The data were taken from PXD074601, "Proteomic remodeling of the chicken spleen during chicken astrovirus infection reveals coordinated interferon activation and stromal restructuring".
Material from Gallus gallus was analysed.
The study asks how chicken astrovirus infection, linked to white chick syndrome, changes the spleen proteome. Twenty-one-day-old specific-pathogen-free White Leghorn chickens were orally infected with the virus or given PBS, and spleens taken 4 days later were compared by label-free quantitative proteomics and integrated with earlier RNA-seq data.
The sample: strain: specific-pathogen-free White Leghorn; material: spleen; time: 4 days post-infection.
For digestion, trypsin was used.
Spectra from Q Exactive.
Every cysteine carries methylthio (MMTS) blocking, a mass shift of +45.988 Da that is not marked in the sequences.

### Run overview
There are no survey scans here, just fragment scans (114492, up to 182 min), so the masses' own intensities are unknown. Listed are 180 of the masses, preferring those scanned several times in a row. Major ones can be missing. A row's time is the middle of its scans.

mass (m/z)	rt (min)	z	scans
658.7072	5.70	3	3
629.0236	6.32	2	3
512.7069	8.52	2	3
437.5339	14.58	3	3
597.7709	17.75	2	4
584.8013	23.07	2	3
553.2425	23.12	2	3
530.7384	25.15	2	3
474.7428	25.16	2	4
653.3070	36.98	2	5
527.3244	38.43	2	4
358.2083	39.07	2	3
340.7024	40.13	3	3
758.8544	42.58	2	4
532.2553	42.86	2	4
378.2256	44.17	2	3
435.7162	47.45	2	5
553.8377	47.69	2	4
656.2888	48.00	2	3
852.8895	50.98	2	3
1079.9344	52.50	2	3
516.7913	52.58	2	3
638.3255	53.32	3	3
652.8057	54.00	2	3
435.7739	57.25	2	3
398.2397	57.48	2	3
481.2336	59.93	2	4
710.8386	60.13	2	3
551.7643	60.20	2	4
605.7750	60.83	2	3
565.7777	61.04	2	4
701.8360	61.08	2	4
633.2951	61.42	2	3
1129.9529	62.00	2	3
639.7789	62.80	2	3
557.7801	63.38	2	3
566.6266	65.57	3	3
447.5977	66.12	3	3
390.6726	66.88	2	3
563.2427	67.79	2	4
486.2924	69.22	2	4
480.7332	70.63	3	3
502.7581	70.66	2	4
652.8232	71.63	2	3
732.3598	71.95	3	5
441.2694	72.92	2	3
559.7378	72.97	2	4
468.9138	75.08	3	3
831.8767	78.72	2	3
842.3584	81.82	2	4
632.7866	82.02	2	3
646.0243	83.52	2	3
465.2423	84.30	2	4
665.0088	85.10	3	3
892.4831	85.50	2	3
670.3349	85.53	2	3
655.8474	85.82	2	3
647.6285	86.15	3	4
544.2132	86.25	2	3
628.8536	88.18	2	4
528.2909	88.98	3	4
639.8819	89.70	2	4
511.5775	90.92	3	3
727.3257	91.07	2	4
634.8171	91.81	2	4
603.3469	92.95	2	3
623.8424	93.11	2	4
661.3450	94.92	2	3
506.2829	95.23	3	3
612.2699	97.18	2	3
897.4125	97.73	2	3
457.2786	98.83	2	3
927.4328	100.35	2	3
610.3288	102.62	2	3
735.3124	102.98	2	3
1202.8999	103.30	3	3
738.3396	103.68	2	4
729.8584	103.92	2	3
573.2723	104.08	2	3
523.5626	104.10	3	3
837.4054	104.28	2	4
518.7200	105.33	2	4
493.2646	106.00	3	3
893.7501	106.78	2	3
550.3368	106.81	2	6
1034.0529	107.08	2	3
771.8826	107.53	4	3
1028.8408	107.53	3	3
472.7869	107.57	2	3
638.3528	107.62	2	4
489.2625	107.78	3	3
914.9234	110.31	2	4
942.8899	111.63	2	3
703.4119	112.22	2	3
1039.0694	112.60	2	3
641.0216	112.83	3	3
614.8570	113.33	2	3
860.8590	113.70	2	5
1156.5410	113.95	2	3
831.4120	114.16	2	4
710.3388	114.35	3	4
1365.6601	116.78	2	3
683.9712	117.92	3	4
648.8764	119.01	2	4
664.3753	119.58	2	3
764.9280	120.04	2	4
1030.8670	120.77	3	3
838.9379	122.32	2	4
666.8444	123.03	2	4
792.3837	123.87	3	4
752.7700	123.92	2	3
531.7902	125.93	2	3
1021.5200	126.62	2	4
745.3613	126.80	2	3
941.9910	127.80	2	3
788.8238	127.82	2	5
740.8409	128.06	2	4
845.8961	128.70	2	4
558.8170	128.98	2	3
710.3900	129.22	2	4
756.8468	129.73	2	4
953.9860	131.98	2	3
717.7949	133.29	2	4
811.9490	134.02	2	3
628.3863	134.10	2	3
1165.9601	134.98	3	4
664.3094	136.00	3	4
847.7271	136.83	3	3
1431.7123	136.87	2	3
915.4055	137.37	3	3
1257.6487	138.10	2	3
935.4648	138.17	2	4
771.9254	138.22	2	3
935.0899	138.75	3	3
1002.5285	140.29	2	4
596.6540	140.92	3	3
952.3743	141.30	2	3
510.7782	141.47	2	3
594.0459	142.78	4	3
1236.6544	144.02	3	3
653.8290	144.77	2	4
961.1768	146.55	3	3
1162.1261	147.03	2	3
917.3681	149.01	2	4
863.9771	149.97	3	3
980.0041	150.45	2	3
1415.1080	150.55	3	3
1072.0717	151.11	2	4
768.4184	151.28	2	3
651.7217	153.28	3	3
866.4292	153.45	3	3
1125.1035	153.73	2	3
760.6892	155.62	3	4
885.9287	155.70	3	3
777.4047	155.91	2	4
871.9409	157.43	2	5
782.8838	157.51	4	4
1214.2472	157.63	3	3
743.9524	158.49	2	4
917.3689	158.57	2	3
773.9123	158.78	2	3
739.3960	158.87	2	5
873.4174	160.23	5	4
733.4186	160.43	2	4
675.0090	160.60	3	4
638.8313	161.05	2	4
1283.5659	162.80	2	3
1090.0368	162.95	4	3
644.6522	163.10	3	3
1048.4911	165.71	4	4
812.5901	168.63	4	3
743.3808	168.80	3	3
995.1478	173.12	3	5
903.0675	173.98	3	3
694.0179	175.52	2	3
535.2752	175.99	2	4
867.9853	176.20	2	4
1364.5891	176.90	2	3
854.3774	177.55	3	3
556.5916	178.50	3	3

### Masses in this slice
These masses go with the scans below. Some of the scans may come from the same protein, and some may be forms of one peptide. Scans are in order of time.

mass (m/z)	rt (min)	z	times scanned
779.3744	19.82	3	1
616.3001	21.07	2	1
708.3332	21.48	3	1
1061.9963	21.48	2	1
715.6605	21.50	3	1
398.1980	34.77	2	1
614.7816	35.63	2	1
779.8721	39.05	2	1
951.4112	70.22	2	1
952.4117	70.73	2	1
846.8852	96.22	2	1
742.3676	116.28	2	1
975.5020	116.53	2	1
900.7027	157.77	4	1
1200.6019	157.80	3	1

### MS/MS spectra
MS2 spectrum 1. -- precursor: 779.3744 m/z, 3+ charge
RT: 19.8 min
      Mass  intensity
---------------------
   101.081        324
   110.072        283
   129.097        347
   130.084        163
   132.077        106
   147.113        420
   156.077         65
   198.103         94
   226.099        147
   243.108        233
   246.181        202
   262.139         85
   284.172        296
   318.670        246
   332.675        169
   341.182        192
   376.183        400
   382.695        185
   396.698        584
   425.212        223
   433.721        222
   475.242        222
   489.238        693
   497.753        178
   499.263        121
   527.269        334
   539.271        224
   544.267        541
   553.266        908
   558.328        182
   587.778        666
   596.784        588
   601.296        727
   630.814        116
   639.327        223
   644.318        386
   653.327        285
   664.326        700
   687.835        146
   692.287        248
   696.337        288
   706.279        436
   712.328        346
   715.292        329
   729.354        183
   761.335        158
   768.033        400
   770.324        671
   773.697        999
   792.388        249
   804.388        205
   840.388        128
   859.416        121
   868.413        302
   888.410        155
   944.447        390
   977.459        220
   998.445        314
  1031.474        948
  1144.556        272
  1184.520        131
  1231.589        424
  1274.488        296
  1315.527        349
Peak assignments: 110.072 immonium H, 130.084 y1-NH3, 147.113 y1, 262.139 y2, 376.183 y4, 396.698 b7^2, 425.212 b8^2, 489.238 b9^2, 527.269 b5, 544.267 y6, 553.266 b10^2, 587.778 b11-H2O^2, 596.784 b11^2, 601.296 y7, 644.318 b12-H2O^2, 653.327 b12^2, 664.326 b6, 687.835 b13-H2O^2, 712.328 y8-NH3, 729.354 y8, 773.697 p-NH3^3, 792.388 b7, 804.388 b15^2, 840.388 y9-NH3, 859.416 b16-H2O^2, 868.413 b16^2, 888.410 b17-NH3^2, 944.447 y10, 977.459 b9, 1031.474 y11, 1144.556 y12, 1231.589 y13
Putative peptide: GRGQQHQGQQSLSSQQGPAGGDK
Est. probability: 0.99
Source protein: Splicing factor proline and glutamine rich (SFPQ, A0A1D5P8I3)

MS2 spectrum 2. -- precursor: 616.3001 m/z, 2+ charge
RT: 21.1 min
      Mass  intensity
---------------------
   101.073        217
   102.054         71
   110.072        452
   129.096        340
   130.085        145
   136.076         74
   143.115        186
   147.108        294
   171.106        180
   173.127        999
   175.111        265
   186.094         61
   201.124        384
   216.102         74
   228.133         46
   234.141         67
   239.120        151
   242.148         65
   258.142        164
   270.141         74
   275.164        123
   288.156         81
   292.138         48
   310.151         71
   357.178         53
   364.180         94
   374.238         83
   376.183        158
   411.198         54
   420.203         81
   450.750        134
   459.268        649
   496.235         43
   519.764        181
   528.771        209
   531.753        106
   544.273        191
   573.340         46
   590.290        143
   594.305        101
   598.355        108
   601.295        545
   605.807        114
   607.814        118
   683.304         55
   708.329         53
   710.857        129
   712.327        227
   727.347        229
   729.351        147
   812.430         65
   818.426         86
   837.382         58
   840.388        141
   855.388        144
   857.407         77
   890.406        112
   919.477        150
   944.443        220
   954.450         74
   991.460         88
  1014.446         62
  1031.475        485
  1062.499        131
Against scan 1, this peptide measures about 1104.52 Da lighter. The peaks in common include scan 1's y4, y6, y7, y8, y10 and y11.
Peak assignments: 130.085 y1-NH3, 173.127 a2, 201.124 b2, 288.156 b3, 357.178 b4-H2O, 376.183 y4, 411.198 int. QQGP, 420.203 y9-H2O^2, 544.273 y6, 601.295 y7, 712.327 y8-NH3, 729.351 y8, 840.388 y9-NH3, 857.407 y9, 944.443 y10, 1014.446 y11-NH3, 1031.475 y11
Putative peptide: SLSSQQGPAGGDK
Est. probability: 0.99
Source protein: Splicing factor proline and glutamine rich (SFPQ, A0A1D5P8I3)

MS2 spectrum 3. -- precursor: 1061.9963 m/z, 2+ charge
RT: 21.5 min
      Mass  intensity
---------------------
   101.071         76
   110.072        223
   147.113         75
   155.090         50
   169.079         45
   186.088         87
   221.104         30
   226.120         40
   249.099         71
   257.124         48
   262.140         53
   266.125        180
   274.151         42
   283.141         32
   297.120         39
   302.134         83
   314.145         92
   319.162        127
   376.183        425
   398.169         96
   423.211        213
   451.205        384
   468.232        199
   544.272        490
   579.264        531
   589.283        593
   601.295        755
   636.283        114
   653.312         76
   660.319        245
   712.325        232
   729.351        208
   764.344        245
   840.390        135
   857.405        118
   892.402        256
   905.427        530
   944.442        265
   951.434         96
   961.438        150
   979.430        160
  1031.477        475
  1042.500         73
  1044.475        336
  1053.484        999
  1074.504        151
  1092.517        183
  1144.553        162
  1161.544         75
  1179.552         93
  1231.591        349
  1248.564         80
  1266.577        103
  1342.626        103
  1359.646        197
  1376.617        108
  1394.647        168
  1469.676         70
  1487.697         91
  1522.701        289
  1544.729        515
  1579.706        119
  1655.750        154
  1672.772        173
Relative to scan 1, the neutral mass is about 213.12 Da lighter. Shared peaks include that scan's y4, y6, y7, y8, y10, y11, y12 and y13. Shifted by that mass: that scan's b5 to 314.145 (b3 here), b6 to 451.205 (b4 here), b7 to 579.264 (b5 here), b9 to 764.344 (b7 here).
Peak assignments: 101.071 immonium Q, 110.072 immonium H, 147.113 y1, 186.088 b2, 226.120 int. GPA, 257.124 int. QQ, 262.140 y2, 266.125 int. QH, 283.141 int. QGP, 297.120 b3-NH3, 302.134 y3-NH3, 314.145 b3, 319.162 y3, 376.183 y4, 398.169 int. PAGGD, 423.211 a4, 451.205 b4, 544.272 y6, 579.264 b5, 601.295 y7, 636.283 b6, 712.325 y8-NH3, 729.351 y8, 764.344 b7, 840.390 y9-NH3, 857.405 y9, 892.402 b8, 905.427 y18^2, 944.442 y10, 951.434 a9, 979.430 b9, 1031.477 y11, 1053.484 p-NH3^2, 1074.504 b10-H2O, 1092.517 b10, 1144.553 y12, 1161.544 b11-H2O, 1179.552 b11, 1231.591 y13, 1248.564 b12-H2O, 1266.577 b12, 1342.626 y14-NH3, 1359.646 y14, 1376.617 b13-H2O, 1394.647 b13, 1487.697 y15, 1522.701 b14, 1544.729 y16, 1579.706 b15, 1655.750 y17-NH3, 1672.772 y17
Putative peptide: GQQHQGQQSLSSQQGPAGGDK
Est. probability: 0.99
Source protein: Splicing factor proline and glutamine rich (SFPQ, A0A1D5P8I3)

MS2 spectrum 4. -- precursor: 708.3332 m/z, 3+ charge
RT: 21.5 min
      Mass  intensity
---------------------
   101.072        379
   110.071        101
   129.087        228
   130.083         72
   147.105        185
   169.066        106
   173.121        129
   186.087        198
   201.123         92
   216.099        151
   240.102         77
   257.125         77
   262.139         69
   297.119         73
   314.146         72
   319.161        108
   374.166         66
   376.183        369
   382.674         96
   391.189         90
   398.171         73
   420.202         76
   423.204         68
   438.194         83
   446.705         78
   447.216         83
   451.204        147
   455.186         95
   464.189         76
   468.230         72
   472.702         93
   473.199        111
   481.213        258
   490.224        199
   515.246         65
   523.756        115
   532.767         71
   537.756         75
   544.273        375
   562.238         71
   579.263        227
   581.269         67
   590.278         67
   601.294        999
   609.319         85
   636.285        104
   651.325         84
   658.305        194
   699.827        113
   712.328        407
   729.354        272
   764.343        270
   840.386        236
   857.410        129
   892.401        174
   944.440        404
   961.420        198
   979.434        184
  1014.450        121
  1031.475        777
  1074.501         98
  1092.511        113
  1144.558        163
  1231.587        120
The same neutral mass as scan 3, at another charge and at about the same time. The peaks in common include scan 3's y6, y7, y8, y9, y10, y11, y12 and y13.
Peak assignments: 101.072 immonium Q, 110.071 immonium H, 186.087 b2, 201.123 int. SL, 216.099 int. QS, 257.125 int. QQ, 262.139 y2, 297.119 b3-NH3, 314.146 b3, 319.161 y3, 374.166 b7-NH3^2, 376.183 y4, 382.674 b7^2, 420.202 y9-H2O^2, 438.194 b8-NH3^2, 446.705 b8^2, 447.216 y5, 451.204 b4, 481.213 b9-H2O^2, 490.224 b9^2, 537.756 b10-H2O^2, 544.273 y6, 562.238 b5-NH3, 579.263 b5, 581.269 b11-H2O^2, 590.278 b11^2, 601.294 y7, 636.285 b6, 712.328 y8-NH3, 729.354 y8, 764.343 b7, 840.386 y9-NH3, 857.410 y9, 892.401 b8, 944.440 y10, 961.420 b9-H2O, 979.434 b9, 1014.450 y11-NH3, 1031.475 y11, 1074.501 b10-H2O, 1092.511 b10, 1144.558 y12, 1231.587 y13
Putative peptide: GQQHQGQQSLSSQQGPAGGDK
Est. probability: 0.99
Source protein: Splicing factor proline and glutamine rich (SFPQ, A0A1D5P8I3)

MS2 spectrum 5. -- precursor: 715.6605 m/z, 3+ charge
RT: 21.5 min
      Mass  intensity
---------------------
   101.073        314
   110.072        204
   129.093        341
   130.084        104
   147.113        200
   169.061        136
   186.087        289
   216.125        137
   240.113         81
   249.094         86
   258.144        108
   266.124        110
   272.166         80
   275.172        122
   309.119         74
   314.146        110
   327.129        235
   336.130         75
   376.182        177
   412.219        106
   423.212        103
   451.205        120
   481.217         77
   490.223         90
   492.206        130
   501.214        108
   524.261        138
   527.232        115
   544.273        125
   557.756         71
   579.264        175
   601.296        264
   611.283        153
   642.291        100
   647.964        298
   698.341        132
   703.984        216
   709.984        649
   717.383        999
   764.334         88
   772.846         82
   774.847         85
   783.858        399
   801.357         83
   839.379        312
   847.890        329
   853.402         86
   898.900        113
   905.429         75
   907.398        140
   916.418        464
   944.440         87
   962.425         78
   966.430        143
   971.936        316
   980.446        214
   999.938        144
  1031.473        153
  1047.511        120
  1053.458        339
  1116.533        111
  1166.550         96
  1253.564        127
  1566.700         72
Peak assignments: nothing assigned
Putative peptide: unidentified

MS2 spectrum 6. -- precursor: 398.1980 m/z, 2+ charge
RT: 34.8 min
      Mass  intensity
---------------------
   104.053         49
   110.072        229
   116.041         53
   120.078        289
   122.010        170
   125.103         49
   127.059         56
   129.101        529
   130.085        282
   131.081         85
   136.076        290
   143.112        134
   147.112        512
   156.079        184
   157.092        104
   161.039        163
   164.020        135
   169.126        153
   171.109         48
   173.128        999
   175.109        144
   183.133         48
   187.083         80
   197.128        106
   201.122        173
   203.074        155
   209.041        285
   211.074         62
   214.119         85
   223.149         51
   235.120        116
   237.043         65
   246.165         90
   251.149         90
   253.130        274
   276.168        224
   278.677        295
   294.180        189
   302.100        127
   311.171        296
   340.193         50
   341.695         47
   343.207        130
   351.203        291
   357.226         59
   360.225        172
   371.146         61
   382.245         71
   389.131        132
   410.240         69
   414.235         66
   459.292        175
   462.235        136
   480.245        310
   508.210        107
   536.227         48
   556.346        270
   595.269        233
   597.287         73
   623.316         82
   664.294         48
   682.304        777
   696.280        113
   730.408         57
Peak assignments: 129.101 y1-H2O, 130.085 y1-NH3, 147.112 y1, 173.128 a2, 201.122 b2, 276.168 y2-H2O, 294.180 y2, 351.203 y3, 389.131 int. SDEG, 462.235 y4-H2O, 480.245 y4, 595.269 y5, 664.294 y6-H2O, 682.304 y6
Putative peptide: LSDEGFK
Est. probability: 0.99
Source protein: Splicing factor proline and glutamine rich (SFPQ, A0A1D5P8I3)

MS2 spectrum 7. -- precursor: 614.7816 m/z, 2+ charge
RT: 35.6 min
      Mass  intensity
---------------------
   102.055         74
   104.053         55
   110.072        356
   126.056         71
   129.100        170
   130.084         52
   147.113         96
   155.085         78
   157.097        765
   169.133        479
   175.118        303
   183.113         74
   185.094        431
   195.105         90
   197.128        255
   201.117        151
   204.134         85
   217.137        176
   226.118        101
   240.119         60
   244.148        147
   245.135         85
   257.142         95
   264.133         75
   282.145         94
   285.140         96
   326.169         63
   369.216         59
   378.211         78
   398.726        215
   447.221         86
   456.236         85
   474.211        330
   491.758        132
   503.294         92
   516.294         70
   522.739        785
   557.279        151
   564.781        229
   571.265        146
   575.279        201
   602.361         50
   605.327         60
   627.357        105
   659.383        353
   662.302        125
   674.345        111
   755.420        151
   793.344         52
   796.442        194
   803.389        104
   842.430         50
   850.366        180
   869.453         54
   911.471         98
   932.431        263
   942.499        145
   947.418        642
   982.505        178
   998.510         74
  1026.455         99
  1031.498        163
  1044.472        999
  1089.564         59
Peak assignments: 104.053 immonium M, 157.097 a2, 175.118 y1, 185.094 b2, 264.133 b3-H2O, 282.145 b3, 474.211 y9^2, 522.739 y10^2, 571.265 y11^2, 662.302 y6, 793.344 y7, 850.366 y8, 947.418 y9, 1044.472 y10
Putative peptide: SPPPGMGMGQNR
Est. probability: 0.99
Source protein: Splicing factor proline and glutamine rich (SFPQ, A0A1D5P8I3)

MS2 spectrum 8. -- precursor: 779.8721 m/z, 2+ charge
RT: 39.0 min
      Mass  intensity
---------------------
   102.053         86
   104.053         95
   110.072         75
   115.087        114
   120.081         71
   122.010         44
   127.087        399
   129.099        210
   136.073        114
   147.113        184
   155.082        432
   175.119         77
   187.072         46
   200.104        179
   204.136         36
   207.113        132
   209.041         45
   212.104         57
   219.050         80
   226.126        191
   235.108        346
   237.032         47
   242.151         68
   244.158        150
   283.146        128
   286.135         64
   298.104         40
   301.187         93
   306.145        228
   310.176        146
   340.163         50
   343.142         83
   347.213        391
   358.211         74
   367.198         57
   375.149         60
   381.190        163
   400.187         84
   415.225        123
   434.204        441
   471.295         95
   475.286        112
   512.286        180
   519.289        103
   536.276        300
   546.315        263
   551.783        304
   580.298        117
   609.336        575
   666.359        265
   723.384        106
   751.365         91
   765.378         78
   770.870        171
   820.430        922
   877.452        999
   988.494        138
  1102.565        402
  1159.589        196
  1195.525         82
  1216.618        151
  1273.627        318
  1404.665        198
Peak assignments: 104.053 immonium M, 127.087 a2, 147.113 y1, 155.082 b2, 212.104 int. GGP, 301.187 y3, 340.163 int. GGPQ, 343.142 b4, 358.211 y4, 415.225 y5, 512.286 y6, 551.783 y13^2, 580.298 y14^2, 609.336 y7, 666.359 y8, 723.384 y9, 751.365 y18^2, 770.870 p-H2O^2, 820.430 y10, 877.452 y11, 988.494 y12-NH3, 1102.565 y13, 1159.589 y14, 1216.618 y15, 1273.627 y16, 1404.665 y17
Putative peptide: GPMGGGPQGPGGPPGGGPK
Est. probability: 0.99
Source protein: Splicing factor proline and glutamine rich (SFPQ, A0A1D5P8I3)

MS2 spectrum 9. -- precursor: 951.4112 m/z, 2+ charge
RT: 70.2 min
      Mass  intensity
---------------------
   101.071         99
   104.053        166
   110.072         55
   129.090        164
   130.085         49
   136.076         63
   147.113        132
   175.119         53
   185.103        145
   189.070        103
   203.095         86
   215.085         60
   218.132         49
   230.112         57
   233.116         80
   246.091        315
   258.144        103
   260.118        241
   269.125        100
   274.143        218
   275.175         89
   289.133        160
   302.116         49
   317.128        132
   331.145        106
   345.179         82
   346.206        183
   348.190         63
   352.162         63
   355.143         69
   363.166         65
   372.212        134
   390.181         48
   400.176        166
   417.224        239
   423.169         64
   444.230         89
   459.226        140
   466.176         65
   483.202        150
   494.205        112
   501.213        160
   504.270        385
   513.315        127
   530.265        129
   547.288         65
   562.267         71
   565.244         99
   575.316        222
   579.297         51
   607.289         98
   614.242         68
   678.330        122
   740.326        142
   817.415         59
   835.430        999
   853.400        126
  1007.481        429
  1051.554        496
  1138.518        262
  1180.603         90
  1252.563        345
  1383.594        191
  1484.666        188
Peak assignments: 101.071 immonium Q, 104.053 immonium M, 130.085 y1-NH3, 136.076 immonium Y, 147.113 y1, 189.070 b2, 230.112 int. GAT, 246.091 b3, 258.144 y2-NH3, 275.175 y2, 289.133 a4, 317.128 b4, 346.206 y3, 501.213 b6-H2O, 575.316 y6, 817.415 y8-H2O, 835.430 y8, 1007.481 y10, 1138.518 y11, 1252.563 y12, 1383.594 y13
Putative peptide: MGGATTMNMGDPYASAAQK
Est. probability: 0.99
Source protein: Splicing factor proline and glutamine rich (SFPQ, A0A1D5P8I3)

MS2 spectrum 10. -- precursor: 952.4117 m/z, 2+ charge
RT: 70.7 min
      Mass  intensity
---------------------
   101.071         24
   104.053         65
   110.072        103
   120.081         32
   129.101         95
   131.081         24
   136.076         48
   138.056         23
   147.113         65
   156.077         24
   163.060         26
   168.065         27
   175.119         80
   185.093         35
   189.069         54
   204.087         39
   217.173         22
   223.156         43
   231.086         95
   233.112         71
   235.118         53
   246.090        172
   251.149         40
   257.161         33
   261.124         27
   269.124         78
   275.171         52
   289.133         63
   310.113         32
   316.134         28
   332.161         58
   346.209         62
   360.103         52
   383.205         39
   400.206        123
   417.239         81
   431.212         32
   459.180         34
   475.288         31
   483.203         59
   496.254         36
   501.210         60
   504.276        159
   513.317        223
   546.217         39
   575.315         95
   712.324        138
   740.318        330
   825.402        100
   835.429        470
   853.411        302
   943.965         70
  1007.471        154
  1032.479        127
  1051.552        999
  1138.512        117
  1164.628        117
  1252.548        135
Peak assignments: 101.071 immonium Q, 104.053 immonium M, 129.101 y1-H2O, 136.076 immonium Y, 147.113 y1, 189.069 b2, 246.090 b3, 257.161 y2-H2O, 275.171 y2, 332.161 int. PYA, 346.209 y3, 417.239 y4, 501.210 b6-H2O, 504.276 y5, 575.315 y6, 835.429 y8, 1007.471 y10, 1138.512 y11, 1252.548 y12
Putative peptide: MGGATTMNMGDPYASAAQK isolated at M+2
Est. probability: 0.98
Source protein: Splicing factor proline and glutamine rich (SFPQ, A0A1D5P8I3)

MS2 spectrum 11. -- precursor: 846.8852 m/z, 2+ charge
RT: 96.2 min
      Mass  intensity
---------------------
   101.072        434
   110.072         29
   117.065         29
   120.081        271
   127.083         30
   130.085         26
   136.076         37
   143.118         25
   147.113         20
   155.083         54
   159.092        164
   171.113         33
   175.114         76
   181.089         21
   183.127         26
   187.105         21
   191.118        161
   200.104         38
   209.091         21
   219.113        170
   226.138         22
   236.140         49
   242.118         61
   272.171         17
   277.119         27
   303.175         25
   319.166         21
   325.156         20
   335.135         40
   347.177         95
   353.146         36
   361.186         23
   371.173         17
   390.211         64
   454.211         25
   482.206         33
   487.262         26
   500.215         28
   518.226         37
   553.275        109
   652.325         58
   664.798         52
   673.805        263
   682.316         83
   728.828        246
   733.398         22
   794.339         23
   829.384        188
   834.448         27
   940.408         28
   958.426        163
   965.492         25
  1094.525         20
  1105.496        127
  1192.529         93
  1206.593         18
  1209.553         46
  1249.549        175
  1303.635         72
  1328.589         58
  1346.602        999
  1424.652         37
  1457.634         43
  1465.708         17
Peak assignments: 101.072 immonium Q, 120.081 immonium F, 136.076 immonium Y, 155.083 int. PG, 191.118 a2, 200.104 int. AQ, 219.113 b2, 277.119 int. FE, 303.175 y2, 390.211 y3, 518.226 int. PGSFE, 553.275 y4, 664.798 y11-H2O^2, 673.805 y11^2, 682.316 y5, 728.828 y12-H2O^2, 829.384 y6, 940.408 y7-H2O, 958.426 y7, 1105.496 y8, 1192.529 y9, 1249.549 y10, 1328.589 y11-H2O, 1346.602 y11, 1457.634 y12-NH3
Putative peptide: FAQPGSFEFEYSQR
Est. probability: 0.99
Source protein: Splicing factor proline and glutamine rich (SFPQ, A0A1D5P8I3)

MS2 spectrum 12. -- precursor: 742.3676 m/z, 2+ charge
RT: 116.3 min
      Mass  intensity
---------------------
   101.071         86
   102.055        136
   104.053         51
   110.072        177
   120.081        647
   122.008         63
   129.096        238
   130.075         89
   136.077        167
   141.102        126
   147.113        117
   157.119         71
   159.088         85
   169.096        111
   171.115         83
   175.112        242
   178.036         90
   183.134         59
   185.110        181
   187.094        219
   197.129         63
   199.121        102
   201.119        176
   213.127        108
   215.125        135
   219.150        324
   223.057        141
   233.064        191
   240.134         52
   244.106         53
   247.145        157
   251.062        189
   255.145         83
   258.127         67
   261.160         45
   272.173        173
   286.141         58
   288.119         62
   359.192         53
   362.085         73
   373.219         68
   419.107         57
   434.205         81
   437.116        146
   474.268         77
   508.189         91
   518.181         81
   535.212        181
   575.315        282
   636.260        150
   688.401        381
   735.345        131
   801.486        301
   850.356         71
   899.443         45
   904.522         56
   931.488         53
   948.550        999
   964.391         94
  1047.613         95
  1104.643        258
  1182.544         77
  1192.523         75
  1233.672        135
Peak assignments: 102.055 immonium E, 120.081 immonium F, 122.008 a1, 219.150 int. VF-CO, 223.057 a2, 247.145 int. VF, 255.145 y2-NH3, 261.160 int. FL, 272.173 y2, 286.141 int. EGV, 288.119 int. TEG, 362.085 b3-H2O, 373.219 y3, 419.107 b4-H2O, 437.116 b4, 474.268 y4, 518.181 b5-H2O, 575.315 y5, 688.401 y6, 801.486 y7, 948.550 y8, 1047.613 y9, 1104.643 y10, 1233.672 y11
Putative peptide: CTEGVFLLTTTPR
Est. probability: 0.99
Source protein: Splicing factor proline and glutamine rich (SFPQ, A0A1D5P8I3)

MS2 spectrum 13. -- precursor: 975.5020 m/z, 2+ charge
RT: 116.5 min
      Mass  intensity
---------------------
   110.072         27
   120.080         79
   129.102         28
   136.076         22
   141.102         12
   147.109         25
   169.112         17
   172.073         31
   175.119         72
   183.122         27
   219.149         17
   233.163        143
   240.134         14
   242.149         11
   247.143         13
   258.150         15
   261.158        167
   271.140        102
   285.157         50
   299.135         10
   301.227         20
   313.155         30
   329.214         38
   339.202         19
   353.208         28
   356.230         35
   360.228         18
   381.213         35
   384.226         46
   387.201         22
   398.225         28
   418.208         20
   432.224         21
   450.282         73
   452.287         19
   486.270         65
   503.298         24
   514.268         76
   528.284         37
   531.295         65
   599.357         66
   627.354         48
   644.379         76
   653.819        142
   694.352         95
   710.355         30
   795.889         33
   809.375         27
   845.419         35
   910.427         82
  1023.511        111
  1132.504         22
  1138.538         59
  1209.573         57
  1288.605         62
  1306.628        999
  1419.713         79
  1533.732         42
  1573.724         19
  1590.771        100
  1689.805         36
Peak assignments: 120.080 immonium F, 172.073 int. GN, 175.119 y1, 219.149 int. FV-CO, 233.163 a2, 247.143 int. FV, 261.158 b2, 271.140 int. VGN, 285.157 int. GNL, 360.228 b3, 384.226 int. VGNL, 418.208 int. FVGN, 450.282 y3, 503.298 a5, 514.268 b5-NH3, 531.295 b5, 627.354 b6-NH3, 644.379 b6, 653.819 y11^2, 694.352 y5, 710.355 y12^2, 795.889 y14^2, 809.375 y6, 845.419 y15^2, 910.427 y7, 1023.511 y8, 1138.538 y9, 1209.573 y10, 1288.605 y11-H2O, 1306.628 y11, 1419.713 y12, 1590.771 y14
Putative peptide: LFVGNLPADITDEDFKR
Est. probability: 0.99
Source protein: Splicing factor proline and glutamine rich (SFPQ, A0A1D5P8I3)

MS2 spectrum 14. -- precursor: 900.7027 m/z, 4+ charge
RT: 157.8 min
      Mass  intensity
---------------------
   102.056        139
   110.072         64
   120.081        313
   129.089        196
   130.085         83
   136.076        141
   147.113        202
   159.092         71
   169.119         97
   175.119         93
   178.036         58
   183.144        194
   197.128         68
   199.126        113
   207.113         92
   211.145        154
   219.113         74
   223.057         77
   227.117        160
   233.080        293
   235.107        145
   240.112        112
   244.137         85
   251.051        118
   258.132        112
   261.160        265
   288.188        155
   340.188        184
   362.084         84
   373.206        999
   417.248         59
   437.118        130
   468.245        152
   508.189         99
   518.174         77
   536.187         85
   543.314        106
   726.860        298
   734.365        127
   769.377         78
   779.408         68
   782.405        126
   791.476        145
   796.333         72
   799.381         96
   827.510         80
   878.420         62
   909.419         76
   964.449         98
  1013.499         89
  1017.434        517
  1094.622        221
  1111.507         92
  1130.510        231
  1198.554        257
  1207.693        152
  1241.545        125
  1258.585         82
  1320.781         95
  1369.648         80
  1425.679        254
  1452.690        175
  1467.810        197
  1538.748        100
Peak assignments: 102.056 immonium E, 120.081 immonium F, 130.085 y1-NH3, 147.113 y1, 223.057 a2, 251.051 b2, 340.188 int. EPL, 362.084 b3-H2O, 373.206 y3, 417.248 int. GVFL, 437.118 b4, 468.245 int. PLEQ, 508.189 a5, 518.174 b5-H2O, 536.187 b5, 543.314 y5, 769.377 y7-H2O, 796.333 b7, 799.381 y14^2, 909.419 b8, 1017.434 y9, 1111.507 b10, 1130.510 y10, 1241.545 y11-NH3, 1258.585 y11
Putative peptide: CTEGVFLLTTTPRPVIVEPLEQLDDEDGLPEK
Est. probability: 0.90
Source protein: Splicing factor proline and glutamine rich (SFPQ, A0A1D5P8I3)

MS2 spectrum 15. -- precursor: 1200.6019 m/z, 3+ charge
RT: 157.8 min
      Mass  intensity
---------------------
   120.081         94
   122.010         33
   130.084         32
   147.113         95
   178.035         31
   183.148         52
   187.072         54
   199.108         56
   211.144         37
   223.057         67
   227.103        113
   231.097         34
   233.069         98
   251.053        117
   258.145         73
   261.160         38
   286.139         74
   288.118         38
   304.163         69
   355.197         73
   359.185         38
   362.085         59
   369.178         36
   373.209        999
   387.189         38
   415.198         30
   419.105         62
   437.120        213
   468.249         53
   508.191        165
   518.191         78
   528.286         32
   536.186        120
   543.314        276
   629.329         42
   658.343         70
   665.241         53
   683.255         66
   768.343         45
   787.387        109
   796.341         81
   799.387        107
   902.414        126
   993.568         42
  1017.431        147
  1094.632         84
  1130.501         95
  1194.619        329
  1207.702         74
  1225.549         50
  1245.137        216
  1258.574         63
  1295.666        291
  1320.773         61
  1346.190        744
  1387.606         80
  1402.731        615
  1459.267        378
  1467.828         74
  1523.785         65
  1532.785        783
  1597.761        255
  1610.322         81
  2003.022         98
The same neutral mass as scan 14, at another charge and at about the same time. Shared peaks include that scan's b7, y1, y3, y5, y9, y10, y11 and y14^2.
Peak assignments: 120.081 immonium F, 122.010 a1, 130.084 y1-NH3, 147.113 y1, 183.148 int. PL-CO, 187.072 int. EG, 199.108 int. TP, 211.144 int. PL, 223.057 a2, 227.103 int. EP, 231.097 int. TE, 251.053 b2, 258.145 y2-H2O, 261.160 int. FL, 286.139 int. EGV, 288.118 int. TEG, 355.197 y3-H2O, 362.085 b3-H2O, 373.209 y3, 387.189 int. TEGV, 419.105 b4-H2O, 437.120 b4, 468.249 int. PLEQ, 508.191 a5, 536.186 b5, 543.314 y5, 658.343 y6, 665.241 b6-H2O, 683.255 b6, 768.343 a7, 787.387 y7, 796.341 b7, 799.387 y14^2, 902.414 y8, 1017.431 y9, 1130.501 y10, 1194.619 y21^2, 1245.137 y22^2, 1258.574 y11, 1295.666 y23^2, 1346.190 y24^2, 1387.606 y12, 1402.731 y25^2, 1459.267 y26^2, 1523.785 y27-H2O^2, 1532.785 y27^2, 1597.761 y14, 2003.022 b18
Putative peptide: CTEGVFLLTTTPRPVIVEPLEQLDDEDGLPEK
Est. probability: 0.99
Source protein: Splicing factor proline and glutamine rich (SFPQ, A0A1D5P8I3)

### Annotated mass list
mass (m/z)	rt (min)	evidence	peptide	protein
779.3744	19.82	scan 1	GRGQQHQGQQSLSSQQGPAGGDK	SFPQ
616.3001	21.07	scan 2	SLSSQQGPAGGDK	SFPQ
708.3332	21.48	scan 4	GQQHQGQQSLSSQQGPAGGDK	SFPQ
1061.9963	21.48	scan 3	GQQHQGQQSLSSQQGPAGGDK	SFPQ
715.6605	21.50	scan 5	unlabelled	-
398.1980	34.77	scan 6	LSDEGFK	SFPQ
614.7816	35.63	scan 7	SPPPGMGMGQNR	SFPQ
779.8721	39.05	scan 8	GPMGGGPQGPGGPPGGGPK	SFPQ
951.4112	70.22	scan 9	MGGATTMNMGDPYASAAQK	SFPQ
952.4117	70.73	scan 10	MGGATTMNMGDPYASAAQK isolated at M+2	SFPQ
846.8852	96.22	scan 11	FAQPGSFEFEYSQR	SFPQ
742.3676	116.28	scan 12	CTEGVFLLTTTPR	SFPQ
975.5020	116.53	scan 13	LFVGNLPADITDEDFKR	SFPQ
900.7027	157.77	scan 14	CTEGVFLLTTTPRPVIVEPLEQLDDEDGLPEK	SFPQ
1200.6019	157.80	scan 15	CTEGVFLLTTTPRPVIVEPLEQLDDEDGLPEK	SFPQ

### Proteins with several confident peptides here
- Scans 1, 2, 3, 4, 6, 7, 8, 9, 10, 11, 12, 13, 14 and 15: 11 peptides of Splicing factor proline and glutamine rich (SFPQ, A0A1D5P8I3). These scans cover residues 34-64, 190-219, 239-255, 371-402, 420-433 and 552-570 of its 647 residues.